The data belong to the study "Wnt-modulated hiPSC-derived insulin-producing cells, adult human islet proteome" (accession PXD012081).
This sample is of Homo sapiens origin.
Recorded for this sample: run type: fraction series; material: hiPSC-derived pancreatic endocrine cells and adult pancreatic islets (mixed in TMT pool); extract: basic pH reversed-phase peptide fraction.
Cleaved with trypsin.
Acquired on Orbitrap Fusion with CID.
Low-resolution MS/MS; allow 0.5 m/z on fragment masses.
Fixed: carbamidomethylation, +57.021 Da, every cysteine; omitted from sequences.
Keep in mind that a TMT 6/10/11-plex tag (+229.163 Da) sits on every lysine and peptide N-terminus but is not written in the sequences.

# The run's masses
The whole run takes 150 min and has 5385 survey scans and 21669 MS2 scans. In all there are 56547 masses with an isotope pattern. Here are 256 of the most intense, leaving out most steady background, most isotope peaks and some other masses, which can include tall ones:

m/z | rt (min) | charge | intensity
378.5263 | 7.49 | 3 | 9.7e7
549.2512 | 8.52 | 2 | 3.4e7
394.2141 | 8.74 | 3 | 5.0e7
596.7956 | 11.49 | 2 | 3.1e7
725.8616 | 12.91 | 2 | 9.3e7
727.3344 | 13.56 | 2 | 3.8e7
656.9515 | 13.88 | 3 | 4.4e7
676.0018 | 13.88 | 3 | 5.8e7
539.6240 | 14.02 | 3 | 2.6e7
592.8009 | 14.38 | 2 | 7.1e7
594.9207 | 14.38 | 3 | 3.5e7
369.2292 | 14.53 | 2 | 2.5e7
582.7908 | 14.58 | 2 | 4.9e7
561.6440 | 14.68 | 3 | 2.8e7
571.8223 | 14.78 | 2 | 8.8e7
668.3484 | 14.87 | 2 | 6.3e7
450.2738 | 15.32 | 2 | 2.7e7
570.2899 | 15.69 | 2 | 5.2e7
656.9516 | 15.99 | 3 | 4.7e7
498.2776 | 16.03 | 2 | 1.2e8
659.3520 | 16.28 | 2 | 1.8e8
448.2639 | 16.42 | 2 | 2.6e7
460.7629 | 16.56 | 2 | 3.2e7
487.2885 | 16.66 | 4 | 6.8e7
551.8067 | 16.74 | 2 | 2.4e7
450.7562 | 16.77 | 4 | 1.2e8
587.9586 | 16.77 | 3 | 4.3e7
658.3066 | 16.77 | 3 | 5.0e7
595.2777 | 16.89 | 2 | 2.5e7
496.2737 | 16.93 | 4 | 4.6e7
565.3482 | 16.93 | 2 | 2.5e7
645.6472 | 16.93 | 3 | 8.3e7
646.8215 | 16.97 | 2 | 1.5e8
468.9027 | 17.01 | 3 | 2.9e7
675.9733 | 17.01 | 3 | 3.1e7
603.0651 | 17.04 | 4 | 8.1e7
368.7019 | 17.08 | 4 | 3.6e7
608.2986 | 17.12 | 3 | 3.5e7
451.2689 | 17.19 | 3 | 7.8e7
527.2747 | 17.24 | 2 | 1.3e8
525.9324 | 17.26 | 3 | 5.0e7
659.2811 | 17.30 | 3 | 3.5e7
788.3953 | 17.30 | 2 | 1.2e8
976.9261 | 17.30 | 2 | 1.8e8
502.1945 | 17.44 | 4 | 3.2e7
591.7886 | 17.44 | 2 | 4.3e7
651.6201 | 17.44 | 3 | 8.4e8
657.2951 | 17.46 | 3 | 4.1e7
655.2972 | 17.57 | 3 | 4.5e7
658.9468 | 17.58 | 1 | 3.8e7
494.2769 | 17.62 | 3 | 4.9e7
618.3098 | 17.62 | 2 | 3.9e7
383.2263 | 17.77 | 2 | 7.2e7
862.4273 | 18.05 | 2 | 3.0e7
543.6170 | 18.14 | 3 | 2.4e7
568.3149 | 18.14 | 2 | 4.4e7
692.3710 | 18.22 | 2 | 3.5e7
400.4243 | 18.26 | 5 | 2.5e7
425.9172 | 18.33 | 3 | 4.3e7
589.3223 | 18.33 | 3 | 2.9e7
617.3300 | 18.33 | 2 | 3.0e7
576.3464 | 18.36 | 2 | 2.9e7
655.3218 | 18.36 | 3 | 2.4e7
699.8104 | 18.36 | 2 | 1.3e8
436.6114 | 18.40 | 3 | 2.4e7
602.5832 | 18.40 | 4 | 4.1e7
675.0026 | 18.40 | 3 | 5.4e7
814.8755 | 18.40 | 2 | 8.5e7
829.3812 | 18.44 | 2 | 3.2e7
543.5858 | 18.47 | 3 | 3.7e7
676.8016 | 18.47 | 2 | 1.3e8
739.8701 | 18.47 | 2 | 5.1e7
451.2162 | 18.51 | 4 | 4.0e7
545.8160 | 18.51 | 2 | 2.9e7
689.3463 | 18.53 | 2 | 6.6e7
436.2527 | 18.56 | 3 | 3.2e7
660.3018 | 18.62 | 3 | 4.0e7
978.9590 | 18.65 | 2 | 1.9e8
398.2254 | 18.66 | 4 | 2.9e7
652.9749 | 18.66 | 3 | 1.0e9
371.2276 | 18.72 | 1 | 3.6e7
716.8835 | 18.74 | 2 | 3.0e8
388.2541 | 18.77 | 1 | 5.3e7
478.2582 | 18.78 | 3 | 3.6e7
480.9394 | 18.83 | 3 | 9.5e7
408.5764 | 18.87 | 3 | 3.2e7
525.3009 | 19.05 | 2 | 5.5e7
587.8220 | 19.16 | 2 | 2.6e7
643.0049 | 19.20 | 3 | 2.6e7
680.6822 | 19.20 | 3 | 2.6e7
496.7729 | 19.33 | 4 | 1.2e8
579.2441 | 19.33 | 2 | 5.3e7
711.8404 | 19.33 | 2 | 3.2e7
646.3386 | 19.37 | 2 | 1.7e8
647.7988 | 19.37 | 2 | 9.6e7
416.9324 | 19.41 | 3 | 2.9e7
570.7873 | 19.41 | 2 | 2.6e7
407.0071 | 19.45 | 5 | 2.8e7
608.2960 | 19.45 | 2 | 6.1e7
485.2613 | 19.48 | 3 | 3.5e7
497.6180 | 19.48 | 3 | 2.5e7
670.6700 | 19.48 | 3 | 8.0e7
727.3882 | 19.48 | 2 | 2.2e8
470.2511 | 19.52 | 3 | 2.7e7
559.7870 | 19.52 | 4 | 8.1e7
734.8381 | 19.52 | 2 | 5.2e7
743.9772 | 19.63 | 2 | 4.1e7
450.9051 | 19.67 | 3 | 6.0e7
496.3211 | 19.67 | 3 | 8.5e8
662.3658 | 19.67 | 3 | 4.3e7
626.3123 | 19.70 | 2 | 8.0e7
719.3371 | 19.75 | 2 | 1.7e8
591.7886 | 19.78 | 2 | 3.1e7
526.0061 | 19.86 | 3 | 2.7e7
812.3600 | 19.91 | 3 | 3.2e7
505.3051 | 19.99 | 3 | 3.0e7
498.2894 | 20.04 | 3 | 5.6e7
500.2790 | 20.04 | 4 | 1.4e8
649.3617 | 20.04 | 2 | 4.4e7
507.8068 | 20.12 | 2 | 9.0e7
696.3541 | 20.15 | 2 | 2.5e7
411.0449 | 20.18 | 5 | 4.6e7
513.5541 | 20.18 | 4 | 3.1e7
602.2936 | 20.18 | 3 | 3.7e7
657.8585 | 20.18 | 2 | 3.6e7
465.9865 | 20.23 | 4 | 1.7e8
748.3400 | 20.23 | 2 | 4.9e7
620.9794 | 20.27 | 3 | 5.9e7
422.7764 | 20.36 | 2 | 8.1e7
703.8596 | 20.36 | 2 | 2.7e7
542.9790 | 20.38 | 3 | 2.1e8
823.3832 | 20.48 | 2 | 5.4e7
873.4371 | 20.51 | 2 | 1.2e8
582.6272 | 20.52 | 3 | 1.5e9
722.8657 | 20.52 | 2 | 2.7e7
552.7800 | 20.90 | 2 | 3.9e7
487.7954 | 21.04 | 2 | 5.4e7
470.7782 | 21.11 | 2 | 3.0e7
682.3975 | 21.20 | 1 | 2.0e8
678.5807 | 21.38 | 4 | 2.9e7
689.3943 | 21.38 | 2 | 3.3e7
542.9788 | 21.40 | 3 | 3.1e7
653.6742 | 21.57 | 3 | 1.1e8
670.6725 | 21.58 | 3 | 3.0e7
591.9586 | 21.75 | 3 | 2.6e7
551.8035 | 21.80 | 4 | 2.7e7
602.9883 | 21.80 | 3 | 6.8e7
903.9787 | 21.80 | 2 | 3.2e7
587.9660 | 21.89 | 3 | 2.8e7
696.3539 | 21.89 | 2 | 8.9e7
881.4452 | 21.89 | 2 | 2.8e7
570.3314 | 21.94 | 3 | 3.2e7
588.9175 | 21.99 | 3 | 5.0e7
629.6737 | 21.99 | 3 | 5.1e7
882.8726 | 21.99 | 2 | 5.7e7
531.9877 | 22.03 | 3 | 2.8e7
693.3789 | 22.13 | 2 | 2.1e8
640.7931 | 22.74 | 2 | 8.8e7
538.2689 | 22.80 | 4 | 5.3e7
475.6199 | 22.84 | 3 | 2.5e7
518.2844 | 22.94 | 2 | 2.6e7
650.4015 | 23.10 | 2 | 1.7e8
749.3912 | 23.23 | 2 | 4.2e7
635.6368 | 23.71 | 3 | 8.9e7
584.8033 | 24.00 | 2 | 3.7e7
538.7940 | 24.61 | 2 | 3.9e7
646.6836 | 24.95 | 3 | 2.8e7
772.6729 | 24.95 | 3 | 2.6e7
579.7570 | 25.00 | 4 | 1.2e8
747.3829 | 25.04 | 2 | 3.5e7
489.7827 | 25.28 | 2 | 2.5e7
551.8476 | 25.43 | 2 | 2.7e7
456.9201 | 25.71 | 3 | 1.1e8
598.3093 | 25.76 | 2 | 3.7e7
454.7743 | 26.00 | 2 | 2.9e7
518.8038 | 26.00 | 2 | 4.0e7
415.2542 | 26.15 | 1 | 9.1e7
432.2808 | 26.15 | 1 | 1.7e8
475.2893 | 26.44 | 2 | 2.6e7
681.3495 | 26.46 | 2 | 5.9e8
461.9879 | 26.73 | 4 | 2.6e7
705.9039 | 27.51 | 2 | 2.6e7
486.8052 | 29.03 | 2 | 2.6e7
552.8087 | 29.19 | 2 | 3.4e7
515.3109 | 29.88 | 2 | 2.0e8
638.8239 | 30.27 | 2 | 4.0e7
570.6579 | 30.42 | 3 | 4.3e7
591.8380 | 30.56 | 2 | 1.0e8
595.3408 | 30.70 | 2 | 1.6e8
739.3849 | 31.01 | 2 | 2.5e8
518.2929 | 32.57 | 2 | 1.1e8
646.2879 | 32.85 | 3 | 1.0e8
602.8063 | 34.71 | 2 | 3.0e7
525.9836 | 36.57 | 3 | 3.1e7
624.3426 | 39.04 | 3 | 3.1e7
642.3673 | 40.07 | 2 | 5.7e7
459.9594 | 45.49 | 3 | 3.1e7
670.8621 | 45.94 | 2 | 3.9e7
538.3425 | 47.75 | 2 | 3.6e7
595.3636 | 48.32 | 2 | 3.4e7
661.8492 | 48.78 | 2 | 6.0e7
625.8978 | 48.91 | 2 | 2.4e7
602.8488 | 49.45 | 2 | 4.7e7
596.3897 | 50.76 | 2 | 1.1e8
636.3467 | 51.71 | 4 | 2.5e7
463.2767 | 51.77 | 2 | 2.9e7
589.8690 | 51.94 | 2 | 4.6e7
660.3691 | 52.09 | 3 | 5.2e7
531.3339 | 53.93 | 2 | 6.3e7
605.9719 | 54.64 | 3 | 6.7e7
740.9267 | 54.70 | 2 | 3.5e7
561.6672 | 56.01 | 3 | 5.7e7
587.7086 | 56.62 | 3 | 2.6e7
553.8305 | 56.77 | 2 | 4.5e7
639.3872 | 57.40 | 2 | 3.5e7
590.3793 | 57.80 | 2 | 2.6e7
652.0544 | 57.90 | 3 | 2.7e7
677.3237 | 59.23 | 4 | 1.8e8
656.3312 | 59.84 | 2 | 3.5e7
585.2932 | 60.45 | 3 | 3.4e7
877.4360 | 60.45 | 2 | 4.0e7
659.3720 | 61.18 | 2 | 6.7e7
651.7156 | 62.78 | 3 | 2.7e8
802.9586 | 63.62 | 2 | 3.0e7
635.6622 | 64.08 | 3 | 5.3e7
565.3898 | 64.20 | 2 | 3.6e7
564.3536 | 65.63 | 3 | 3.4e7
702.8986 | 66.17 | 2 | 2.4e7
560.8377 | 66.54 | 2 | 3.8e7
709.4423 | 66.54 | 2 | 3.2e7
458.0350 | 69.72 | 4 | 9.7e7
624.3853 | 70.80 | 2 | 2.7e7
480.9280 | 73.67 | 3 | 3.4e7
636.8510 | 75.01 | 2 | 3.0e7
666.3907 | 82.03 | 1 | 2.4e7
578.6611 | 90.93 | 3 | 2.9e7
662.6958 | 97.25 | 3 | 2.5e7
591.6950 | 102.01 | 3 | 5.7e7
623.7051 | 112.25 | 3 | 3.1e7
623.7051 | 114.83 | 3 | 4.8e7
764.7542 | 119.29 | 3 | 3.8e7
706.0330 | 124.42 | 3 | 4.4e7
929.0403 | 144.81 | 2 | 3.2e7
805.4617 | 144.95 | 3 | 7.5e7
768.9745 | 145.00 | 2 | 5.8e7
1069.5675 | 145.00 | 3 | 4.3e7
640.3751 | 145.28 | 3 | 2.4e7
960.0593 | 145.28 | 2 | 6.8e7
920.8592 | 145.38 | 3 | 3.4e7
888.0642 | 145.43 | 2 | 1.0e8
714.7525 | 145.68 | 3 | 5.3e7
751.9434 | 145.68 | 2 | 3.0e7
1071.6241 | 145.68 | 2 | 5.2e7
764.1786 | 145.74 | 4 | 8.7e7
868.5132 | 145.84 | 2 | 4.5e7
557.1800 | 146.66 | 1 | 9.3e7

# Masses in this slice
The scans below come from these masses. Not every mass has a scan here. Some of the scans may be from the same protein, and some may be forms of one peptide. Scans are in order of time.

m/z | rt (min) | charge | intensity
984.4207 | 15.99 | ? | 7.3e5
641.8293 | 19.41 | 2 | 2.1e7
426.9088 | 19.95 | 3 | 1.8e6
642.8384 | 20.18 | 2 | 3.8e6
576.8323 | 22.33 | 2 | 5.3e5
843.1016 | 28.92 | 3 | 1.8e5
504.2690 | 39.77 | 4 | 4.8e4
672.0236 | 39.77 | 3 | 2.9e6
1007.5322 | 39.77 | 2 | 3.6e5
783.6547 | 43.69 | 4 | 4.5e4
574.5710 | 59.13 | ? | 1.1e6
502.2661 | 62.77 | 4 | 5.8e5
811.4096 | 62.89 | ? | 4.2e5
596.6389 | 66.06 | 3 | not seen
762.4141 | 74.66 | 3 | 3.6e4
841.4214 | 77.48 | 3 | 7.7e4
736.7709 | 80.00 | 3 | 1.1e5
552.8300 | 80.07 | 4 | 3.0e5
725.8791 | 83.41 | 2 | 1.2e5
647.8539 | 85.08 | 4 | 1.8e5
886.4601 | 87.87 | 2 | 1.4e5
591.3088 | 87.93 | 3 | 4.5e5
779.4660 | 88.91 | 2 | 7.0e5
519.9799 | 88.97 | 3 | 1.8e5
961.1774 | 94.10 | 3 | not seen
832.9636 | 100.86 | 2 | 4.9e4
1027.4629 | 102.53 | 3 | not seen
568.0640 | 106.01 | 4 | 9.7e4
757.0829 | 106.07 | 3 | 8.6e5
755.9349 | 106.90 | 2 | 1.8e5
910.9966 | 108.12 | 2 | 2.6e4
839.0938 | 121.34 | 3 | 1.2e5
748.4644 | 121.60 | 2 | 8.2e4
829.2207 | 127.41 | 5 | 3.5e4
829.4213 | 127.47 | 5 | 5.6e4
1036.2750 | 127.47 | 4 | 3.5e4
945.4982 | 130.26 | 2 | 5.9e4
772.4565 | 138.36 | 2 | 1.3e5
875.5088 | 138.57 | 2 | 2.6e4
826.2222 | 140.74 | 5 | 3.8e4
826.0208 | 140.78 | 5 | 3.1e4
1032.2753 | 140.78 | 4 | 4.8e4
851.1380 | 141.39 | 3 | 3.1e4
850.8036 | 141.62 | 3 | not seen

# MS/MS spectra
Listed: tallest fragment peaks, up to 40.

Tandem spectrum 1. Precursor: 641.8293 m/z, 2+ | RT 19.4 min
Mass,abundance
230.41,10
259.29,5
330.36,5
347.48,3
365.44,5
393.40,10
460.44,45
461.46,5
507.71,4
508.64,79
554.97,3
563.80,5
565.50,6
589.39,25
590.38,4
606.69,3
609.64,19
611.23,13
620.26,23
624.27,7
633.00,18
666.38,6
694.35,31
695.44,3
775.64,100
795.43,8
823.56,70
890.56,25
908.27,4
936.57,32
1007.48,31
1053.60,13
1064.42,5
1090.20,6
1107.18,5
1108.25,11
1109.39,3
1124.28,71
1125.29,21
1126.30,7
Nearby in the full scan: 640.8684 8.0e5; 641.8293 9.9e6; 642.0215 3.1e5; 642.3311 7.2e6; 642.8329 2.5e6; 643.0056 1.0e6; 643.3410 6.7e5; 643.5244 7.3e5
Assigned peaks: 347.48 (y3 +ATR), 460.44 (y4 +I), 589.39 (y5 +E), 775.64 (y7 +GE), 890.56 (y8 +D), 393.40 (b1 +Y), 508.64 (b2 +D), 565.50 (b3 +G), 694.35 (b4 +E), 823.56 (b5 +E), 936.57 (b6 +I), 1007.48 (b7 +A), 259.29 (y2-NH3), 330.36 (y3-NH3), 365.44 (a1), 666.38 (a4), 795.43 (a5), 633.00 (precursor-H2O²⁺), 461.46 (y4+i), 590.38 (y5+i), 695.44 (b4+i)
Assignment: YDGEEIATR, probability 0.99
From: Bile salt-activated lipase (CEL, P19835)

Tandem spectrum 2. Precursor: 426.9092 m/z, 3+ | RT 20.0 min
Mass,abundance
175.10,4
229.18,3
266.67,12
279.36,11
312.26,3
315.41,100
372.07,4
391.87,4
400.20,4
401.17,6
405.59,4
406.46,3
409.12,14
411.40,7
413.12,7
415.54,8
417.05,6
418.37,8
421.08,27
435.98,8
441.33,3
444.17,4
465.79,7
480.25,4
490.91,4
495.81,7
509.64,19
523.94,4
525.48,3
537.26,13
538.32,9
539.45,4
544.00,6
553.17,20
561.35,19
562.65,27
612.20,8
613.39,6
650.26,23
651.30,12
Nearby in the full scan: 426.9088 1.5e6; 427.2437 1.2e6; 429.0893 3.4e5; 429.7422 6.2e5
Assigned peaks: 175.10 (y1 +R), 409.12 (y3 +FS), 480.25 (y4 +A), 537.26 (y5 +G), 650.26 (y6 +L), 315.41 (b4²⁺), 400.20 (b6²⁺ +LG), 509.64 (b8²⁺ +AF), 553.17 (b9²⁺ +S), 612.20 (b4-NH3), 421.08 (precursor-H2O³⁺), 651.30 (y6+i)
Assignment: ARGDLGAFSR, probability 0.99
From: Peptidyl-prolyl cis-trans isomerase NIMA-interacting 1 (PIN1, Q13526)

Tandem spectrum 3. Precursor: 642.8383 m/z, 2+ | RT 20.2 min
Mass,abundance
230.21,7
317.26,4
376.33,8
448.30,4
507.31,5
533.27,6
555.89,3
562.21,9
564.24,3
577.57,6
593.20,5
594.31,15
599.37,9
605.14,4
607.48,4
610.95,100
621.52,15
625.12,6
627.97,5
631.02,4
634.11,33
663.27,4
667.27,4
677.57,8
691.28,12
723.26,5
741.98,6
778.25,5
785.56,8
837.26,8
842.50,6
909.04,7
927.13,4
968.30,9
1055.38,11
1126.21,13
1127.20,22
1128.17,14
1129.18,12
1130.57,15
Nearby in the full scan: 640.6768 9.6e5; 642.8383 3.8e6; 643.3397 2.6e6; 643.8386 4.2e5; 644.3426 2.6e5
Assigned peaks: 376.33 (y1 +K), 507.31 (y2 +M), 594.31 (y3 +S), 723.26 (y4 +E), 837.26 (y5 +N), 968.30 (y6 +M), 317.26 (b1 +S), 448.30 (b2 +M), 562.21 (b3 +N), 691.28 (b4 +E), 778.25 (b5 +S), 663.27 (a4), 634.11 (precursor-H2O²⁺)
Assignment: SMNESMK, probability 0.99
From: Plasminogen receptor (KT) (PLGRKT, Q9HBL7)

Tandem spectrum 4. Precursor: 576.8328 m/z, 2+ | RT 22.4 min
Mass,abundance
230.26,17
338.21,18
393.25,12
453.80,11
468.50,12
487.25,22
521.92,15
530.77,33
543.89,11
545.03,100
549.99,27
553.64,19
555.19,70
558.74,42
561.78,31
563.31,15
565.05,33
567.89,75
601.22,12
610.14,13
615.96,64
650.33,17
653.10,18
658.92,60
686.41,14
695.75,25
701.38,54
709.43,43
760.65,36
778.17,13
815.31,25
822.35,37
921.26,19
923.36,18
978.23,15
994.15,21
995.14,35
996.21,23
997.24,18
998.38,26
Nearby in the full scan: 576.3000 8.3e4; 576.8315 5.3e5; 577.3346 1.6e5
Assigned peaks: 760.65 (y7), 393.25 (b1 +Y), 709.43 (b4 +TSQ), 822.35 (b5 +I), 921.26 (b6 +V), 563.31 (b3-H2O), 567.89 (precursor-H2O²⁺)
Assignment: YTSQIVGR, probability 0.99
From: COP9 signalosome complex subunit 3 (COPS3, Q9UNS2)

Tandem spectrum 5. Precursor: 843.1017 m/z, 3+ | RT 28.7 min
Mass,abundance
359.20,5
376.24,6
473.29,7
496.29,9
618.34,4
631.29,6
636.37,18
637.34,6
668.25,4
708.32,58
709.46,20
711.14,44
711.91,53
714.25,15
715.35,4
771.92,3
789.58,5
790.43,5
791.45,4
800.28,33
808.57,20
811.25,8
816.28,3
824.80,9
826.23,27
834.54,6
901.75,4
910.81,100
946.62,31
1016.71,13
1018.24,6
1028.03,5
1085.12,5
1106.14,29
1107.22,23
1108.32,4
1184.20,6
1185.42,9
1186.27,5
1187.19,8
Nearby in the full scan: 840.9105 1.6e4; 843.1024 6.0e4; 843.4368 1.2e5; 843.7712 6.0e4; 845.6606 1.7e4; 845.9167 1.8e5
Assigned peaks: 376.24 (y1 +K), 473.29 (y2 +P), 636.37 (y3 +Y), 910.81 (y12²⁺), 1016.71 (y14²⁺ +PD), 1085.12 (y15²⁺ +H), 359.20 (b1 +E), 496.29 (b2 +H), 708.32 (b4 +PD), 711.14 (b9²⁺), 946.62 (b13²⁺), 1028.03 (b14²⁺ +Y), 618.34 (y3-H2O), 637.34 (y3+i), 709.46 (b4+i)
Assignment: EHPDPGSKDPEEDYPK, probability 0.99
From: Set1/Ash2 histone methyltransferase complex subunit ASH2 (ASH2L, Q9UBL3)

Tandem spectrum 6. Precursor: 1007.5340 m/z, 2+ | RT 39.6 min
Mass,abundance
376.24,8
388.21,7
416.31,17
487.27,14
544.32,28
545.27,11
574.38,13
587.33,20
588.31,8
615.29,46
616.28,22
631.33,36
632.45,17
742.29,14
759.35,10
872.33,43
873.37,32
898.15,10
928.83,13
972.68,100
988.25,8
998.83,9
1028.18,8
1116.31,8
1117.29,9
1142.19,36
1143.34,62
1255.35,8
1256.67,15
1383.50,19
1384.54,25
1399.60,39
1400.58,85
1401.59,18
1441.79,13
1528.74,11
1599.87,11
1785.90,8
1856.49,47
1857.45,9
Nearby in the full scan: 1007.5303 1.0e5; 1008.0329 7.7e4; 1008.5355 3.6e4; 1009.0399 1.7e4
Assigned peaks: 376.24 (y1 +K), 574.38 (y3 +PT), 631.33 (y4 +G), 759.35 (y5 +Q), 872.33 (y6 +I), 1116.31 (y8 +ED), 1399.60 (y11 +PGE), 416.31 (b2 +GE), 487.27 (b3 +A), 544.32 (b4 +G), 615.29 (b5 +A), 1142.19 (b10), 1255.35 (b11 +I), 1383.50 (b12 +Q), 742.29 (y5-NH3), 388.21 (a2), 587.33 (a5), 545.27 (b4+i), 616.28 (b5+i), 632.45 (y4+i)
Assignment: GEAGAPGEEDIQGPTK, probability 0.90
From: Secretogranin-1 (CHGB, P05060)

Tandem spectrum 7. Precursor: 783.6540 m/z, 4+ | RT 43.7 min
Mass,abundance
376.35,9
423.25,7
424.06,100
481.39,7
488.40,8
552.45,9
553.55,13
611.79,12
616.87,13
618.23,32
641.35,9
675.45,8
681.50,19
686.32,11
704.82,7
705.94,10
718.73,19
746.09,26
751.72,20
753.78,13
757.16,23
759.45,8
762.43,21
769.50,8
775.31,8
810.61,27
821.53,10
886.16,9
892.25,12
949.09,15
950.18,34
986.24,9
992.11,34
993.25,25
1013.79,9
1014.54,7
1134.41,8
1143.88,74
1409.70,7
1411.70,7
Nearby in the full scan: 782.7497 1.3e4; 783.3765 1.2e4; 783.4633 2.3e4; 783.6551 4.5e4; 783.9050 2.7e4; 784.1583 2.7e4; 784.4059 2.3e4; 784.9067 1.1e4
Assigned peaks: 376.35 (y1 +K), 424.06 (y3²⁺ +LK), 481.39 (y4²⁺ +N(deam)), 553.55 (y6²⁺ +GS), 618.23 (y7²⁺ +E), 675.45 (y8²⁺ +D), 757.16 (y9²⁺ +Y), 821.53 (y10²⁺ +E), 886.16 (y11²⁺ +E), 423.25 (b3²⁺ +KEE), 552.45 (b5²⁺ +EE), 616.87 (b6²⁺ +E), 681.50 (b7²⁺ +E), 746.09 (b8²⁺ +E), 810.61 (b9²⁺ +E), 892.25 (b10²⁺ +Y), 1013.79 (b12²⁺ +DE), 1134.41 (b15-H2O²⁺), 1143.88 (b15²⁺ or y15²⁺)
Assignment: KEEEEEEEEYDEGSN(deam)LKK, probability 0.98
From: Malectin (MLEC, Q14165)

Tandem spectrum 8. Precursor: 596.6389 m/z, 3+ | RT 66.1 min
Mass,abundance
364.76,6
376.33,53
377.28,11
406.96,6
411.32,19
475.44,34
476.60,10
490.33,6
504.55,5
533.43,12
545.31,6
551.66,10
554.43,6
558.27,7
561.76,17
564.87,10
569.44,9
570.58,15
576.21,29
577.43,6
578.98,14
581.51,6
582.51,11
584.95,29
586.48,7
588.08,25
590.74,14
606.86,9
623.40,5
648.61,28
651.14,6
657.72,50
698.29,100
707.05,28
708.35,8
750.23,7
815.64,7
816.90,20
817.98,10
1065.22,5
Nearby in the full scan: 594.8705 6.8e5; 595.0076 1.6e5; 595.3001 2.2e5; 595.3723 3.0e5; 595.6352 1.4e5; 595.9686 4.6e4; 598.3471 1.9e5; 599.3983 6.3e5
Assigned peaks: 376.33 (y1 +K), 475.44 (y2 +V), 576.21 (y3 +T), 569.44 (y8²⁺), 651.14 (b3 +NCM(ox)), 750.23 (b4 +V), 533.43 (b7²⁺ +AED), 606.86 (b8²⁺ +F), 657.72 (b9²⁺ +T), 707.05 (b10²⁺ +V), 648.61 (b9-H2O²⁺), 698.29 (b10-H2O²⁺), 623.40 (a3), 590.74 (precursor-H2O³⁺), 377.28 (y1+i), 476.60 (y2+i)
Assignment: NCM(ox)VAEDFTVK, probability 0.99
From: Insulin-like growth factor 1 receptor (IGF1R, P08069)

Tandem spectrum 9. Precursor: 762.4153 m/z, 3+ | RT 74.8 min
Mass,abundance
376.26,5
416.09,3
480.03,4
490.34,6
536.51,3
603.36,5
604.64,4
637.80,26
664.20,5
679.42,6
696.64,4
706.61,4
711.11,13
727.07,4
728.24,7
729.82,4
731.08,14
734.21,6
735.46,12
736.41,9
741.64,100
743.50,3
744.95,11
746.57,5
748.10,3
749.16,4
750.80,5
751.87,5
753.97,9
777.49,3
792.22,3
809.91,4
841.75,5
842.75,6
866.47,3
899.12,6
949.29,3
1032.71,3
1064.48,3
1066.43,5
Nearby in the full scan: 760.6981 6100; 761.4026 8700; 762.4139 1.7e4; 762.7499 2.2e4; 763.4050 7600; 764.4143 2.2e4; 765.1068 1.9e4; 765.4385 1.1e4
Assigned peaks: 376.26 (y1 +K), 490.34 (y2 +N), 603.36 (y3 +I), 637.80 (b7²⁺), 711.11 (b8²⁺ +M(ox))
Assignment: NKEQLSDM(ox)MMINK, probability 0.70 or NKEQLSDMM(ox)MINK, probability 0.15 or NKEQLSDMMM(ox)INK, probability 0.10
These differ only in where the modification sits.
From: Ras GTPase-activating-like protein IQGAP1 (IQGAP1, P46940)

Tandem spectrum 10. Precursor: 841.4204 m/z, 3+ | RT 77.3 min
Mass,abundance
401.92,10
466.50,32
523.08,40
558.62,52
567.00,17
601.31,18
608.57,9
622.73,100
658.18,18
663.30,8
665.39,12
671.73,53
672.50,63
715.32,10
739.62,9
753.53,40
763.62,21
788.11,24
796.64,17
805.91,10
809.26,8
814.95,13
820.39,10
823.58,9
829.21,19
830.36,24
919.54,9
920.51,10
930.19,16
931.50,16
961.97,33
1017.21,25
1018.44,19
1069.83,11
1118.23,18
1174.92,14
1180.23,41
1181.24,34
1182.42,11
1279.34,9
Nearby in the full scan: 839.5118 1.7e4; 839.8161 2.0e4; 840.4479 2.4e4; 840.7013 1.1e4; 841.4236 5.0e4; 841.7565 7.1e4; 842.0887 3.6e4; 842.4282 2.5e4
Assigned peaks: 601.31 (y5), 715.32 (y6 +N), 829.21 (y7 +N), 930.19 (y8 +T), 1017.21 (y9 +S), 1180.23 (y10 +Y), 1279.34 (y11 +V), 739.62 (y13²⁺ +AQ), 466.50 (b6²⁺), 523.08 (b7²⁺ +L), 558.62 (b8²⁺ +A), 622.73 (b9²⁺ +Q), 671.73 (b10²⁺ +V), 753.53 (b11²⁺ +Y), 1118.23 (b18²⁺), 1174.92 (b19²⁺ +L), 796.64 (b12²⁺ or y14²⁺), 1181.24 (y10+i)
Assignment: SNAYHELAQVYSTNNPSELR, probability 0.99
From: COP9 signalosome complex subunit 3 (COPS3, Q9UNS2)

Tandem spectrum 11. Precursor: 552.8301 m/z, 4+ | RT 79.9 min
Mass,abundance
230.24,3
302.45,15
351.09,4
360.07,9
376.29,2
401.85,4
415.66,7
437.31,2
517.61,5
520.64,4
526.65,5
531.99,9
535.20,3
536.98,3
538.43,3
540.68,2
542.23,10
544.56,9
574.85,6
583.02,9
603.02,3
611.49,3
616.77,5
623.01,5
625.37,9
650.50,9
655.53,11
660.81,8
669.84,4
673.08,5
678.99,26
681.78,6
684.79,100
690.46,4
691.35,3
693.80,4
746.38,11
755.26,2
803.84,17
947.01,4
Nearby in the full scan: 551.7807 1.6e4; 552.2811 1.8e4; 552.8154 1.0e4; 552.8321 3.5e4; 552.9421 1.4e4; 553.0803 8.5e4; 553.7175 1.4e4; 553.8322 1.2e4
Assigned peaks: 302.45 (y3²⁺ +KAR), 360.07 (y4²⁺ +D), 690.46 (y10²⁺), 625.37 (b7²⁺), 803.84 (b10²⁺ +LED), 678.99 (b12³⁺ +KA)
Assignment: LKEFGNTLEDKAR, probability 0.99
From: Apolipoprotein C-I (APOC1, P02654)

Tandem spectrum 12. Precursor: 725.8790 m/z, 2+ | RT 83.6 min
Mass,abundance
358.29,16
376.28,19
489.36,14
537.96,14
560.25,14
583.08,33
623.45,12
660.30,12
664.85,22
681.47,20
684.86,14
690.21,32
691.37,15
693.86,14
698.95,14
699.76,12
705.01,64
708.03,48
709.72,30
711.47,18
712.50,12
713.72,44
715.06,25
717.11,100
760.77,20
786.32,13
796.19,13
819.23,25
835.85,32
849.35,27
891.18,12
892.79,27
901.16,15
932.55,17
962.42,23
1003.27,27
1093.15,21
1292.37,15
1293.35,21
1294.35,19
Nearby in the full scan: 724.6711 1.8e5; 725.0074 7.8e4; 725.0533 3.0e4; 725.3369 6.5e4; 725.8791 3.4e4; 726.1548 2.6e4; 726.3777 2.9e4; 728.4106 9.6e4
Assigned peaks: 891.18 (y7), 962.42 (y8 +A), 358.29 (b1 +Q), 489.36 (b2 +M), 560.25 (b3 +A), 819.23 (b5 +MQ), 932.55 (b6 +I), 717.11 (precursor-H2O²⁺)
Assignment: QMAMQIAWSR, probability 0.99
From: Plasminogen receptor (KT) (PLGRKT, Q9HBL7)

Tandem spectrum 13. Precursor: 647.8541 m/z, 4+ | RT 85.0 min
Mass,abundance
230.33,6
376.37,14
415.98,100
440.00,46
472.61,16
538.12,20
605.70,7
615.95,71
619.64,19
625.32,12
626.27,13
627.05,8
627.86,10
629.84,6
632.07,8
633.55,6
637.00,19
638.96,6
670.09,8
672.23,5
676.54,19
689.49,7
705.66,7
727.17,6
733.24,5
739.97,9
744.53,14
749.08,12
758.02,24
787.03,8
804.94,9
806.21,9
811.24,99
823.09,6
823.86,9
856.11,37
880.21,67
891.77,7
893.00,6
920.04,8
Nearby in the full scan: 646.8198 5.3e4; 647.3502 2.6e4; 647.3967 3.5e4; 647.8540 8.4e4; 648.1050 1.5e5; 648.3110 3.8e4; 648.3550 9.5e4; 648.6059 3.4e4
Assigned peaks: 376.37 (y1 +K), 440.00 (y4²⁺ +CWR), 676.54 (y9²⁺), 758.02 (y10²⁺ +Y), 823.86 (y11²⁺ +M), 880.21 (y12²⁺ +I), 415.98 (b4²⁺), 472.61 (b5²⁺ +I), 538.12 (b6²⁺ +M), 670.09 (b8²⁺ +YT), 856.11 (b12²⁺), 689.49 (b9-H2O²⁺), 739.97 (b10-H2O²⁺), 619.64 (b7²⁺ or y13-H2O³⁺), 626.27 (y8²⁺ or b2-H2O), 749.08 (b10²⁺ or y10-H2O²⁺)
Assignment: KGADIMYTGTVDCWRK, probability 0.99
From: ADP/ATP translocase 1 (SLC25A4, P12235) (or a close relative)

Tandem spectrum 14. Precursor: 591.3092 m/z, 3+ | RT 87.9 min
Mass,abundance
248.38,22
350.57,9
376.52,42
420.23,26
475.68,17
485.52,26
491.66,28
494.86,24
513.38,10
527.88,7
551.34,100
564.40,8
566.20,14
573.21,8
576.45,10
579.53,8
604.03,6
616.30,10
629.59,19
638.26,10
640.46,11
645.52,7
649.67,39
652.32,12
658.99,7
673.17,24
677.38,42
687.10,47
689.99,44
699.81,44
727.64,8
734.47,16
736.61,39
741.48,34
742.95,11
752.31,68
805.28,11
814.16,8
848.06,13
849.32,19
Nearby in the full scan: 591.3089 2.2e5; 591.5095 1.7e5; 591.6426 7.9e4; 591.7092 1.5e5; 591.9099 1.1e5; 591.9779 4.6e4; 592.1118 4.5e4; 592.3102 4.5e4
Against scan 8, the neutral mass is about 15.99 Da lighter. Shared peaks include scan 8's y1 and y3. Moved by the same mass, divided by the ion's charge: scan 8's b4 to 734.47, b9²⁺ to 649.67.
Assigned peaks: 376.52 (y1 +K), 576.45 (y3 +TV), 420.23 (y5²⁺ +DF), 734.47 (b4), 649.67 (b9²⁺), 640.46 (b9-H2O²⁺), 689.99 (b10-H2O²⁺), 475.68 (y2 or y6-H2O²⁺)
Assignment: NCMVAEDFTVK, probability 0.90
From: Insulin-like growth factor 1 receptor (IGF1R, P08069)

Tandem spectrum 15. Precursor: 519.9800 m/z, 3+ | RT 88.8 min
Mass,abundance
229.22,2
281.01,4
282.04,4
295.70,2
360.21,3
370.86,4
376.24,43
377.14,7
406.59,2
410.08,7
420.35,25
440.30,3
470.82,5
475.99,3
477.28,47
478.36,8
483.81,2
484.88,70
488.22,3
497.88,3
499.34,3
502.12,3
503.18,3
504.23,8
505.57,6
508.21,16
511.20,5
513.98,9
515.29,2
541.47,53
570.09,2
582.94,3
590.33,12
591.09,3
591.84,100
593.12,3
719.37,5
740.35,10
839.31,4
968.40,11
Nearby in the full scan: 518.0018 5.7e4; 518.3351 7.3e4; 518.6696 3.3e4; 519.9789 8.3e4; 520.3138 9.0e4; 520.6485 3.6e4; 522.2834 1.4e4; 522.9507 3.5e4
Assigned peaks: 376.24 (y1 +K), 477.28 (y2 +T), 590.33 (y3 +I), 295.70 (y3²⁺), 719.37 (y4 +E), 360.21 (y4²⁺), 515.29 (b3 +GDL), 740.35 (b5 +PQ), 370.86 (b5²⁺), 839.31 (b6 +V), 420.35 (b6²⁺), 968.40 (b7 +E), 484.88 (b7²⁺), 541.47 (b8²⁺ +I), 591.84 (b9²⁺ +T), 582.94 (b9-H2O²⁺), 377.14 (y1+i), 478.36 (y2+i)
Assignment: GDLPQVEITK, probability 0.99
From: Rho guanine nucleotide exchange factor 16 (ARHGEF16, Q5VV41)

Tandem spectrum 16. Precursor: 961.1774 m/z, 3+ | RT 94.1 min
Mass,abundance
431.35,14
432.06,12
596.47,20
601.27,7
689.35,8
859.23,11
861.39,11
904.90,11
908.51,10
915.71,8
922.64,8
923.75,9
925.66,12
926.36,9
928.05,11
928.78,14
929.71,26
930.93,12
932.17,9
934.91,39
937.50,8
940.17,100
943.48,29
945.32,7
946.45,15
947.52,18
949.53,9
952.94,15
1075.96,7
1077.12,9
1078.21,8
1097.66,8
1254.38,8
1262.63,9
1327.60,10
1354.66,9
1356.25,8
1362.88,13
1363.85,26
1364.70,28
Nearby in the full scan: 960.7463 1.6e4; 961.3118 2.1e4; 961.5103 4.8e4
Assigned peaks: 861.39 (y3 +KQK), 431.35 (y3²⁺), 1262.63 (y18²⁺), 601.27 (b3 +EIE), 859.23 (b5 +EE), 946.45 (b6 +S)
Assignment: EIEEESETTVEADLTDKQK, probability 0.90
From: Metastasis-associated protein MTA3 (MTA3, Q9BTC8)

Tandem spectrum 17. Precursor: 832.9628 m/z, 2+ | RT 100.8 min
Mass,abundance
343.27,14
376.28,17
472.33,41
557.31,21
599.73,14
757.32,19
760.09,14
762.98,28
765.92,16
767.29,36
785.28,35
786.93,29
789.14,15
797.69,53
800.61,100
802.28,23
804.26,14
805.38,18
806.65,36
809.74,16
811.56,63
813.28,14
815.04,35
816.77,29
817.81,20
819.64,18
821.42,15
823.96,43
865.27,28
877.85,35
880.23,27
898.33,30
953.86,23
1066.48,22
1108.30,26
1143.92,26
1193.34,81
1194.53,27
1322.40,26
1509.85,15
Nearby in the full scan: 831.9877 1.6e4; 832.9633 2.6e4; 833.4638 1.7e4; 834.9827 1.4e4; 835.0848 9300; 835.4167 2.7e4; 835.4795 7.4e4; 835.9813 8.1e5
Assigned peaks: 557.31 (y6), 767.29 (y8 +PL), 1193.34 (y12), 1322.40 (y13 +E), 343.27 (b1 +I), 472.33 (b2 +E), 785.28 (b5 +PSE), 898.33 (b6 +L), 1108.30 (b8 +PL), 757.32 (a5), 880.23 (y9 or b6-H2O), 823.96 (precursor-H2O²⁺), 1194.53 (y12+i)
Assignment: IEPSELPLPGGGNR, probability 0.90
From: Rho guanine nucleotide exchange factor 16 (ARHGEF16, Q5VV41)

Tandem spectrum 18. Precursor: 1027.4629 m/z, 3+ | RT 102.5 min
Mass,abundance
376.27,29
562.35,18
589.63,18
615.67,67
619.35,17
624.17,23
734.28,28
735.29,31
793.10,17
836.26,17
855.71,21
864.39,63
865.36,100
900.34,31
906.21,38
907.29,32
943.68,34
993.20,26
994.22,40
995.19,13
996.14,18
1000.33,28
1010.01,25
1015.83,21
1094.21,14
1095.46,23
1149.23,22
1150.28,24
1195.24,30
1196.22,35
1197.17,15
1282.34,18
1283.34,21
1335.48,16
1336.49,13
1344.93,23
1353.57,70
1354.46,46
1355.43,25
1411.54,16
Assigned peaks: 376.27 (y1 +K), 562.35 (y2 +W), 619.35 (y3 +G), 734.28 (y4 +N(deam)), 906.21 (y6 +GD), 1149.23 (y8 +DQ), 1411.54 (y10 +DF), 900.34 (y15²⁺), 943.68 (y16²⁺ +S), 994.22 (y17²⁺ +T), 1344.93 (y23²⁺), 735.29 (b4), 993.20 (b6 +EE), 1094.21 (b7 +T), 1195.24 (b8 +T), 1282.34 (b9 +S), 1353.57 (b10 +A), 836.26 (y13²⁺ or a5), 864.39 (b5 or y14²⁺), 1335.48 (b10-H2O or y23-H2O²⁺), 1354.46 (b10+i)
Assignment: YNLDEETTSAGSGDDFDQGDN(deam)GWK, probability 0.98
From: Transmembrane 9 superfamily member 1 (TM9SF1, O15321)

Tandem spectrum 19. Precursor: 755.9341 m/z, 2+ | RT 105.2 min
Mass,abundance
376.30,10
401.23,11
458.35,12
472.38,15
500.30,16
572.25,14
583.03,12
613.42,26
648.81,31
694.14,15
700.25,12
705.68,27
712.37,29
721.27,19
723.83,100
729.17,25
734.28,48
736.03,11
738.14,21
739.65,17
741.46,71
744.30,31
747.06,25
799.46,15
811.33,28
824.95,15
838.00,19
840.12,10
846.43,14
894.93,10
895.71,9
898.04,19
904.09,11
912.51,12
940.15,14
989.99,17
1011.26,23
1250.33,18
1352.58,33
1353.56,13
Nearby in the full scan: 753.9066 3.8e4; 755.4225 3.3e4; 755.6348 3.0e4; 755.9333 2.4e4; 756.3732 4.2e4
Assigned peaks: 700.25 (y5), 799.46 (y6 +V), 1011.26 (y8 +IV), 401.23 (b2 +GN), 500.30 (b3 +V), 613.42 (b4 +I), 712.37 (b5 +V), 811.33 (b6 +V), 912.51 (b7 +T), 472.38 (a3), 747.06 (precursor-H2O²⁺)
Assignment: GNVIVVTFNYR, probability 0.99
From: Bile salt-activated lipase (CEL, P19835)

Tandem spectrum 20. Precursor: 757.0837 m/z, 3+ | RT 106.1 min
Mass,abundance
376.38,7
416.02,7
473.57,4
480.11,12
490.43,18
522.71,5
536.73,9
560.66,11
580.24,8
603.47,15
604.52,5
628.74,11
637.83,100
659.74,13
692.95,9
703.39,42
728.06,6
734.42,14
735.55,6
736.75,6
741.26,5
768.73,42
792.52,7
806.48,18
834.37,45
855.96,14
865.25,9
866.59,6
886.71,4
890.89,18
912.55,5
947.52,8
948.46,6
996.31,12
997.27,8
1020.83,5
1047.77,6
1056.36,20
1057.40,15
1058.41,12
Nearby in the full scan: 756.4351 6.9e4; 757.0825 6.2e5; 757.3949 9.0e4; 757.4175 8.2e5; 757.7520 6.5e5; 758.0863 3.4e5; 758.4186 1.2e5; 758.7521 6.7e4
Assigned peaks: 376.38 (y1 +K), 490.43 (y2 +N), 603.47 (y3 +I), 734.42 (y4 +M), 996.31 (y6 +MM), 416.02 (b3²⁺ +NKE), 480.11 (b4²⁺ +Q), 536.73 (b5²⁺ +L), 637.83 (b7²⁺ +SD), 768.73 (b9²⁺ +MM), 834.37 (b10²⁺ +M), 890.89 (b11²⁺ +I), 947.52 (b12²⁺ +N), 604.52 (y3+i), 735.55 (y4+i), 997.27 (y6+i)
Assignment: NKEQLSDMMMINK, probability 0.99
From: Ras GTPase-activating-like protein IQGAP1 (IQGAP1, P46940)

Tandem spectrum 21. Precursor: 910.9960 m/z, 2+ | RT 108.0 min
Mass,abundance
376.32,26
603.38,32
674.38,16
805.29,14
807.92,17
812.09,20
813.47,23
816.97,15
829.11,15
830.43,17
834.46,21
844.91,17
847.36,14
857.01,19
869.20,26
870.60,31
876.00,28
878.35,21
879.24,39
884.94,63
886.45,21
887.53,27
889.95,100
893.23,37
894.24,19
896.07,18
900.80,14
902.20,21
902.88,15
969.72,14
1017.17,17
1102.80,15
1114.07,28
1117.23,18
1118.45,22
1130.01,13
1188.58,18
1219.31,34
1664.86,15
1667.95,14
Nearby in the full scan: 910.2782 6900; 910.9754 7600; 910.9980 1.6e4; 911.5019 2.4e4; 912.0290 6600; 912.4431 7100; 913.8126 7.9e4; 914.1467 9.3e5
Assigned peaks: 812.09 (y5), 869.20 (y6 +G), 1117.23 (y8 +TF), 603.38 (b3 +EML), 805.29 (b5 +TT)
Assignment: EMLTTFGTATYK, probability 0.90
From: E3 ubiquitin-protein ligase UBR2 (UBR2, Q8IWV8)

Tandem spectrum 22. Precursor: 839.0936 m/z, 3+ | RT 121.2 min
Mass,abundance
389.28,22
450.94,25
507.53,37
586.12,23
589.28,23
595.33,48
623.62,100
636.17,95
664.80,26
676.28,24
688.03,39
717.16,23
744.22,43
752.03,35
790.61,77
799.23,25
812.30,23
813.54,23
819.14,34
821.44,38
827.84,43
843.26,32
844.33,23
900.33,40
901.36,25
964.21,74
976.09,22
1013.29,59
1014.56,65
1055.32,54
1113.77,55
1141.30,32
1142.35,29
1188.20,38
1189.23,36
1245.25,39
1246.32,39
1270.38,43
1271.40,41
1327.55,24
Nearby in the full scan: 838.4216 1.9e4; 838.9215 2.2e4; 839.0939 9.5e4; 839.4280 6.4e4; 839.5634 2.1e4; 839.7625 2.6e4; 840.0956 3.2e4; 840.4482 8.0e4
Assigned peaks: 589.28 (y5), 676.28 (y6 +S), 976.09 (y9 +GEN), 1188.20 (y11 +PD), 1245.25 (y12 +G), 623.62 (y12²⁺), 688.03 (y13²⁺ +E), 752.03 (y14²⁺ +Q), 744.22 (b4), 843.26 (b5 +V), 900.33 (b6 +G), 1013.29 (b7 +L), 1141.30 (b8 +Q), 1270.38 (b9 +E), 1327.55 (b10 +G), 664.80 (b10²⁺), 964.21 (b16²⁺), 1113.77 (b19²⁺ +SLV), 586.12 (y11-NH3²⁺ or y11-H2O²⁺), 799.23 (y15-H2O²⁺ or b13²⁺), 844.33 (b5+i), 901.36 (b6+i), 1142.35 (b8+i), 1246.32 (y12+i), 1271.40 (b9+i)
Assignment: ILCQVGLQEGPDGENSSLVDR, probability 0.99
From: E3 ubiquitin-protein ligase UBR2 (UBR2, Q8IWV8)

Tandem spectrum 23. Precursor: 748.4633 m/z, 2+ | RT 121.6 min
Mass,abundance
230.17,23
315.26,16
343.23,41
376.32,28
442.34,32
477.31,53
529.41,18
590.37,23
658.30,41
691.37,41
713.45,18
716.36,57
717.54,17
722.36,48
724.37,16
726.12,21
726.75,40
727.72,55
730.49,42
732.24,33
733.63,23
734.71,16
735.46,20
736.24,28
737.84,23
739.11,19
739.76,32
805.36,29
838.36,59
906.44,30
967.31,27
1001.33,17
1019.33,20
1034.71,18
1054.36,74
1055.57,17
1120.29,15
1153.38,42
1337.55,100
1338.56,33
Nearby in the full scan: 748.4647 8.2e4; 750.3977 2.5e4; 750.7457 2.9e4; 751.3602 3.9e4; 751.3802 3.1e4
Assigned peaks: 376.32 (y1 +K), 477.31 (y2 +T), 590.37 (y3 +I), 691.37 (y4 +T), 838.36 (y5 +F), 967.31 (y6 +E), 1054.36 (y7 +S), 1153.38 (y8 +V), 343.23 (b1 +L), 442.34 (b2 +V), 529.41 (b3 +S), 658.30 (b4 +E), 805.36 (b5 +F), 906.44 (b6 +T), 1019.33 (b7 +I), 1001.33 (b7-H2O), 315.26 (a1), 739.76 (precursor-H2O²⁺)
Assignment: LVSEFTITK, probability 0.99
From: Bile salt-activated lipase (CEL, P19835)

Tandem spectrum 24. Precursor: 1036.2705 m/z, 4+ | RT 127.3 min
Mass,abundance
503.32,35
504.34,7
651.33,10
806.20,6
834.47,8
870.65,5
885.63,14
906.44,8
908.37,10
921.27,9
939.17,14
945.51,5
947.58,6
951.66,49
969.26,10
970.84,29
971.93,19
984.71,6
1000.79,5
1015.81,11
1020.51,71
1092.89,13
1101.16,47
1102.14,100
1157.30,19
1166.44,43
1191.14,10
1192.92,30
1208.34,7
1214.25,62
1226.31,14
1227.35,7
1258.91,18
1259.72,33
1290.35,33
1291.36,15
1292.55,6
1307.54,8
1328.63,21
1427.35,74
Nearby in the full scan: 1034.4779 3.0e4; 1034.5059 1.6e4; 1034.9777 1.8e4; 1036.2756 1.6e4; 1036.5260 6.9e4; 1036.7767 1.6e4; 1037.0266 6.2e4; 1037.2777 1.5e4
Assigned peaks: 834.47 (y3 +TKK), 947.58 (y4 +I), 806.20 (y10²⁺), 870.65 (y11²⁺ +E), 921.27 (y12²⁺ +T), 1166.44 (y16²⁺), 1258.91 (y17²⁺ +W), 885.63 (y18³⁺ +H), 951.66 (y20³⁺ +PT), 984.71 (y21³⁺ +V), 1214.25 (y28³⁺), 503.32 (b3 +TGD), 1191.14 (b10), 1290.35 (b11 +V), 906.44 (b15²⁺), 970.84 (b16²⁺ +E), 1101.16 (b18²⁺ +PY), 1192.92 (b20-H2O²⁺), 1157.30 (y16-H2O²⁺ or y16-NH3²⁺), 504.34 (b3+i), 1291.36 (b11+i)
Assignment: TGDPNM(ox)GDSAVPTHWEPYTTENSGYLEITKK, probability 0.90
From: Bile salt-activated lipase (CEL, P19835)

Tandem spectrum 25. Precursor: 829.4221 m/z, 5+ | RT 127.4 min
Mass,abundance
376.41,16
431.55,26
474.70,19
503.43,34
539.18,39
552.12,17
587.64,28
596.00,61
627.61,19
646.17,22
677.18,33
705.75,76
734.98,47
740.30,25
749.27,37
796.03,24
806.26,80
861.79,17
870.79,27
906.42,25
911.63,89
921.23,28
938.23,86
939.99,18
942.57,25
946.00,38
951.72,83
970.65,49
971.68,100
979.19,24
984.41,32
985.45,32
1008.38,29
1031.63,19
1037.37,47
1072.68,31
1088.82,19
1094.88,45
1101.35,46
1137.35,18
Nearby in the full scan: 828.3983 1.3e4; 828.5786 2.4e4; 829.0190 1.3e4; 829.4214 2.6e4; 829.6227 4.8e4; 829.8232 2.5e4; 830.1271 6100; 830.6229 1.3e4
Assigned peaks: 376.41 (y1 +K), 677.18 (y7²⁺), 806.26 (y10²⁺ +NSG), 870.79 (y11²⁺ +E), 921.23 (y12²⁺ +T), 734.98 (y15³⁺ +PYT), 951.72 (y20³⁺), 1008.38 (y22³⁺ +AV), 1037.37 (y23³⁺ +S), 1094.88 (y25³⁺ +GD), 503.43 (b3 +TGD), 906.42 (b15²⁺), 1101.35 (b18²⁺ or y15²⁺)
Assignment: TGDPNM(ox)GDSAVPTHWEPYTTENSGYLEITKK with an M+1 precursor, probability 0.75 or TGDP(ox)NMGDSAVPTHWEPYTTENSGYLEITKK with an M+1 precursor, probability 0.15 or TGDPNMGDSAVP(ox)THWEPYTTENSGYLEITKK with an M+1 precursor, probability 0.05
These differ only in where the modification sits.
From: Bile salt-activated lipase (CEL, P19835)

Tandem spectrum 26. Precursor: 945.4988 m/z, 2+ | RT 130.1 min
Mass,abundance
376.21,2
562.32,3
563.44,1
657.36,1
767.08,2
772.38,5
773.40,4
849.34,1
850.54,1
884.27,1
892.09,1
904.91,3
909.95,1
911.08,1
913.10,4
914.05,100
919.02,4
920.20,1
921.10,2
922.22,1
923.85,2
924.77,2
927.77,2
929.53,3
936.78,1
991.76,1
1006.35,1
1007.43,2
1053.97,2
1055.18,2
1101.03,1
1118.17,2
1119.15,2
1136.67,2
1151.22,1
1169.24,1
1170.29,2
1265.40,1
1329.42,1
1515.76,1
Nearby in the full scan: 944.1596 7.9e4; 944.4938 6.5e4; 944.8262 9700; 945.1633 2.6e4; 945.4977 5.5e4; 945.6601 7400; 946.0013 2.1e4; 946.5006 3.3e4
Assigned peaks: 562.32 (y2 +WK), 772.38 (y4 +PI), 563.44 (y2+i)
Assignment: GM(ox)SAEYSFPIWK, probability 0.90
From: Sorting and assembly machinery component 50 homolog (SAMM50, Q9Y512)

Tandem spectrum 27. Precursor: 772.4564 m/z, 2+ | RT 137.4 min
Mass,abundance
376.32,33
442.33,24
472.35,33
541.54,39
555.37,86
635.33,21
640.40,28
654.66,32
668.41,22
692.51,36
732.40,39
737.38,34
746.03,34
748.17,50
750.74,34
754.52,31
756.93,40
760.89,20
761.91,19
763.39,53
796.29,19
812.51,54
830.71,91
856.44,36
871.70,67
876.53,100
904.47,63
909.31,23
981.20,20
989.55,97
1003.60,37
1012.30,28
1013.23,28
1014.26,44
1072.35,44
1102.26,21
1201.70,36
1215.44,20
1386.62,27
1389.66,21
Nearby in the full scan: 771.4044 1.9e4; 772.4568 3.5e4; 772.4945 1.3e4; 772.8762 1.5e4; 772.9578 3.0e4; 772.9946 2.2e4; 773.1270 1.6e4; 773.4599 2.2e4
Assigned peaks: 555.37 (y5), 668.41 (y6 +I), 796.29 (y7 +Q), 1201.70 (y10 +EYL), 472.35 (b2 +LE), 635.33 (b3 +Y), 876.53 (b5 +LQ), 989.55 (b6 +I), 763.39 (precursor-H2O²⁺)
Assignment: LEYLQIPPVSR, probability 0.99
From: Derlin-2 (DERL2, Q9GZP9)

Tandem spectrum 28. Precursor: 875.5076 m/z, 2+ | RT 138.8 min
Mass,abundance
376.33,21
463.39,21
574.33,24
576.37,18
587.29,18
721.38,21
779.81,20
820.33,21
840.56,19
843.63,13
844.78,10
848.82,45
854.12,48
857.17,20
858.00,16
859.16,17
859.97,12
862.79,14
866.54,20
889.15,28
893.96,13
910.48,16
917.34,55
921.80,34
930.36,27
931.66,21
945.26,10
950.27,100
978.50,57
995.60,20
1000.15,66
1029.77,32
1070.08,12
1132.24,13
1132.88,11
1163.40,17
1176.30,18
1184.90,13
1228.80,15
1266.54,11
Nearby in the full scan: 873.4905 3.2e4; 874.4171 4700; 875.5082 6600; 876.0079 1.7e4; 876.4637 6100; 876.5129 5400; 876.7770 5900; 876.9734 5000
Assigned peaks: 376.33 (y1 +K), 574.33 (y3 +PT), 721.38 (y4 +F), 820.33 (y5 +V), 1163.40 (y8 +TIE), 587.29 (b3 +ELD), 930.36 (b6 +TIE), 1029.77 (b7 +V), 866.54 (precursor-H2O²⁺)
Assignment: ELDTIEVFPTK, probability 0.98
From: Alpha/beta hydrolase domain-containing protein 17A (ABHD17A, Q96GS6)

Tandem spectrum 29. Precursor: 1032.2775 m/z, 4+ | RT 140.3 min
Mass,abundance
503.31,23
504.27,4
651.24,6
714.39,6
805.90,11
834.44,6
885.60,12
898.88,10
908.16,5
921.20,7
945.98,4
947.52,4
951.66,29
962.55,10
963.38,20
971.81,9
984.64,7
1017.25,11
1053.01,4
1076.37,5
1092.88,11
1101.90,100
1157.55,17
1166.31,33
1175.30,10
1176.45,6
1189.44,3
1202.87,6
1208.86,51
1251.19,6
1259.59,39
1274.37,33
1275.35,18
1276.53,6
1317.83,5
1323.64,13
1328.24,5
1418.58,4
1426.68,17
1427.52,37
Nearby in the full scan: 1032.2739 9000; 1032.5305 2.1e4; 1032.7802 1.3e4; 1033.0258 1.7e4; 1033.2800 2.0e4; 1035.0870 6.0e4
Compared with scan 24, the neutral mass is about 15.97 Da lighter. Recurring here: scan 24's b3, y3, y4, y12²⁺, y16²⁺, y18³⁺, y20³⁺ and y21³⁺. Moved by the same mass, divided by the ion's charge: scan 24's b10 to 1175.30, b11 to 1274.37, b15²⁺ to 898.88, y28³⁺ to 1208.86.
Assigned peaks: 834.44 (y3 +TKK), 947.52 (y4 +I), 1189.44 (y6 +LE), 921.20 (y12²⁺), 971.81 (y13²⁺ +T), 1053.01 (y14²⁺ +Y), 1101.90 (y15²⁺ +P), 1166.31 (y16²⁺ +E), 1259.59 (y17²⁺ +W), 885.60 (y18³⁺ +H), 1426.68 (y20²⁺ +PT), 951.66 (y20³⁺), 984.64 (y21³⁺ +V), 1208.86 (y28³⁺), 503.31 (b3 +TGD), 714.39 (b5 +PN), 1017.25 (b8 +MGD), 1175.30 (b10 +SA), 1274.37 (b11 +V), 898.88 (b15²⁺), 963.38 (b16²⁺ +E), 504.27 (b3+i), 1176.45 (b10+i), 1275.35 (b11+i)
Assignment: TGDPNMGDSAVPTHWEPYTTENSGYLEITKK, probability 0.99
From: Bile salt-activated lipase (CEL, P19835)

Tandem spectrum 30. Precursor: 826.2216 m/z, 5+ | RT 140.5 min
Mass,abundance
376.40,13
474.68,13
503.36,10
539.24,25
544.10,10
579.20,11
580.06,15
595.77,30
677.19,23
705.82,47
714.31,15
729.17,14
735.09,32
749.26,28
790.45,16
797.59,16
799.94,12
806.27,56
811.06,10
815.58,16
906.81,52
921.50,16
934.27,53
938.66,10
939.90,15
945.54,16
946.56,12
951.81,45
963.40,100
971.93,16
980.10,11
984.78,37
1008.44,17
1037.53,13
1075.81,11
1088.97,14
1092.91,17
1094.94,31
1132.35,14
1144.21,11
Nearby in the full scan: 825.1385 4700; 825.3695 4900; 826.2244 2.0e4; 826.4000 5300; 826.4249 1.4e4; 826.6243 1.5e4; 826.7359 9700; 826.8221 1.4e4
Assigned peaks: 376.40 (y1 +K), 677.19 (y7²⁺), 705.82 (y8²⁺ +G), 806.27 (y10²⁺ +NS), 735.09 (y15³⁺), 951.81 (y20³⁺), 984.78 (y21³⁺ +V), 1008.44 (y22³⁺ +A), 1037.53 (y23³⁺ +S), 1075.81 (y24³⁺ +D), 1094.94 (y25³⁺ +G), 503.36 (b3 +TGD), 714.31 (b5 +PN), 963.40 (b16²⁺), 1092.91 (b18²⁺ or y15-H2O²⁺)
Assignment: TGDPNMGDSAVPTHWEPYTTENSGYLEITKK with an M+1 precursor, probability 0.90 or TGDPNMGDSAVPTHWEPYTTEN(deam)SGYLEITKK, probability 0.05
A deamidated peptide is hard to tell from a heavier isotope of the unmodified one.
From: Bile salt-activated lipase (CEL, P19835)

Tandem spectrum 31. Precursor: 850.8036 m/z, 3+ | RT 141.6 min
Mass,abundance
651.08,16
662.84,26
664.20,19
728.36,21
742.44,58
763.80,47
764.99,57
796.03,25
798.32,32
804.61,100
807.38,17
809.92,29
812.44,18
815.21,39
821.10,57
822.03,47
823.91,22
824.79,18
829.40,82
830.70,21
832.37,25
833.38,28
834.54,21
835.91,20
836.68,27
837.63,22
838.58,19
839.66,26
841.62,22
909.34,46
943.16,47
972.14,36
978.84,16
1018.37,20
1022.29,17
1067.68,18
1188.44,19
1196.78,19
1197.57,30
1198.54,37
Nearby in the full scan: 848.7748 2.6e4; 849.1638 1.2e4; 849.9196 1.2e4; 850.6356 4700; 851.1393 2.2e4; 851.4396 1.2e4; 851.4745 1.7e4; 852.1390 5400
Assigned peaks: 812.44 (y7), 909.34 (y8 +P), 804.61 (y12²⁺), 651.08 (b7²⁺), 764.99 (b9²⁺ +VE)
Assignment: WGPEEDKVELPPAELVQR, probability 0.90
From: SURP and G-patch domain-containing protein 1 (SUGP1, Q8IWZ8)

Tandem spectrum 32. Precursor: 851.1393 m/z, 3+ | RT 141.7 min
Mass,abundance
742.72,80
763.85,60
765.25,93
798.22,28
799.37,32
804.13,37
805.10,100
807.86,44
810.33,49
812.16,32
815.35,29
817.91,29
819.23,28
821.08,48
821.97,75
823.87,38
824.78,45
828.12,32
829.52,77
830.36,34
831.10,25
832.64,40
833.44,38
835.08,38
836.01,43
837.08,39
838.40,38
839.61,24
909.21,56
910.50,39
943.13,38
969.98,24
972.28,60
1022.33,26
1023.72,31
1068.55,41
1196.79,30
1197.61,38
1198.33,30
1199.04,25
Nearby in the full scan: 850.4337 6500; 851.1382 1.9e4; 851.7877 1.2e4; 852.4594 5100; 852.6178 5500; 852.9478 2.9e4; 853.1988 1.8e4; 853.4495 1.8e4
Assigned peaks: 1068.55 (y17²⁺), 765.25 (b9²⁺)
Assignment: WGPEEDKVELPPAELVQR with an M+1 precursor, probability 0.35 or something unlisted, probability 0.65
From: SURP and G-patch domain-containing protein 1 (SUGP1, Q8IWZ8), if the peptide is right

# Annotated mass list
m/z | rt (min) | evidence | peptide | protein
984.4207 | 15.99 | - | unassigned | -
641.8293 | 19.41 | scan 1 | YDGEEIATR | CEL
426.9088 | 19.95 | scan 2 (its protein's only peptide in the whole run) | ARGDLGAFSR | PIN1 (rests on one peptide)
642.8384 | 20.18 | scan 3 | SMNESMK | PLGRKT
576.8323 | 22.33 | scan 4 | YTSQIVGR | COPS3
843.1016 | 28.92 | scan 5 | EHPDPGSKDPEEDYPK | ASH2L
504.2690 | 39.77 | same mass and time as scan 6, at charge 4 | GEAGAPGEEDIQGPTK | CHGB
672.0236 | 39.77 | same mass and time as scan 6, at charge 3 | GEAGAPGEEDIQGPTK | CHGB
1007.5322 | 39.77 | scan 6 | GEAGAPGEEDIQGPTK | CHGB
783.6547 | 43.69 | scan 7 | KEEEEEEEEYDEGSN(deam)LKK | MLEC
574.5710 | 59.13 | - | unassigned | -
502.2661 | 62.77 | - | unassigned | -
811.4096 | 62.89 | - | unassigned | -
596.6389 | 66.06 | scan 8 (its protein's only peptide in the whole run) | NCM(ox)VAEDFTVK | IGF1R (rests on one peptide)
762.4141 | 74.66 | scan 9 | NKEQLSDM(ox)MMINK (site uncertain) | IQGAP1
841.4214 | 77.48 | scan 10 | SNAYHELAQVYSTNNPSELR | COPS3
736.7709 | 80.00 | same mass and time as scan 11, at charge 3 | LKEFGNTLEDKAR | APOC1
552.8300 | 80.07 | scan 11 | LKEFGNTLEDKAR | APOC1
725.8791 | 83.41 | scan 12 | QMAMQIAWSR | PLGRKT
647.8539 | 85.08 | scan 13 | KGADIMYTGTVDCWRK | SLC25A4 (or a close relative)
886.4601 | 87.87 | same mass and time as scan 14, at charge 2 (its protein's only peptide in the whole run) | NCMVAEDFTVK | IGF1R (rests on one peptide)
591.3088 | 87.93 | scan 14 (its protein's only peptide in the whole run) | NCMVAEDFTVK | IGF1R (rests on one peptide)
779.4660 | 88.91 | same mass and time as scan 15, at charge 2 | GDLPQVEITK | ARHGEF16
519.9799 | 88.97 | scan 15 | GDLPQVEITK | ARHGEF16
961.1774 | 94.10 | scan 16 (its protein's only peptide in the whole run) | EIEEESETTVEADLTDKQK | MTA3 (rests on one peptide)
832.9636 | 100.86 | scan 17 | IEPSELPLPGGGNR | ARHGEF16
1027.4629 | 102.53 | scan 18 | YNLDEETTSAGSGDDFDQGDN(deam)GWK | TM9SF1
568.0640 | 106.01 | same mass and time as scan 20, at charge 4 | NKEQLSDMMMINK | IQGAP1
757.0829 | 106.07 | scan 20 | NKEQLSDMMMINK | IQGAP1
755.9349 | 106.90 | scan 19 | GNVIVVTFNYR | CEL
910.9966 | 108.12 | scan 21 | EMLTTFGTATYK | UBR2
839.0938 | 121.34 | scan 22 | ILCQVGLQEGPDGENSSLVDR | UBR2
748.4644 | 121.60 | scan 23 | LVSEFTITK | CEL
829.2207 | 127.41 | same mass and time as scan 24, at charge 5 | TGDPNM(ox)GDSAVPTHWEPYTTENSGYLEITKK | CEL
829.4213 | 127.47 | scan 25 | TGDPNM(ox)GDSAVPTHWEPYTTENSGYLEITKK with an M+1 precursor (site uncertain) | CEL
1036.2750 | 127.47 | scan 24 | TGDPNM(ox)GDSAVPTHWEPYTTENSGYLEITKK | CEL
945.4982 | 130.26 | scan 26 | GM(ox)SAEYSFPIWK | SAMM50
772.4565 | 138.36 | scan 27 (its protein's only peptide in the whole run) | LEYLQIPPVSR | DERL2 (rests on one peptide)
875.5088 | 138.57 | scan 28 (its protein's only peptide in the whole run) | ELDTIEVFPTK | ABHD17A (rests on one peptide)
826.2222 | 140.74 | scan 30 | TGDPNMGDSAVPTHWEPYTTENSGYLEITKK with an M+1 precursor | CEL
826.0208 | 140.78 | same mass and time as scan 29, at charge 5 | TGDPNMGDSAVPTHWEPYTTENSGYLEITKK | CEL
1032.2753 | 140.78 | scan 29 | TGDPNMGDSAVPTHWEPYTTENSGYLEITKK | CEL
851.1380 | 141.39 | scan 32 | WGPEEDKVELPPAELVQR with an M+1 precursor (only a guess) | SUGP1, if the peptide is right
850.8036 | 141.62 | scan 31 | WGPEEDKVELPPAELVQR | SUGP1

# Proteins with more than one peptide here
- Scans 1, 19, 23, 24, 25, 29 and 30: 4 peptides of Bile salt-activated lipase (CEL, P19835). These scans cover residues 145-164, 367-375 and 494-524 of its 753 residues.
- Scans 3 and 12: 2 peptides of Plasminogen receptor (KT) (PLGRKT, Q9HBL7). These scans cover residues 8-14 and 42-51 of its 147 residues.
- Scans 4 and 10: 2 peptides of COP9 signalosome complex subunit 3 (COPS3, Q9UNS2). These scans cover residues 244-251 and 257-276 of its 423 residues.
- Scans 15 and 17: 2 peptides of Rho guanine nucleotide exchange factor 16 (ARHGEF16, Q5VV41). These scans cover residues 562-575 and 629-638 of its 709 residues.
- Scans 21 and 22: 2 peptides of E3 ubiquitin-protein ligase UBR2 (UBR2, Q8IWV8). These scans cover residues 334-354 and 1303-1314 of its 1755 residues.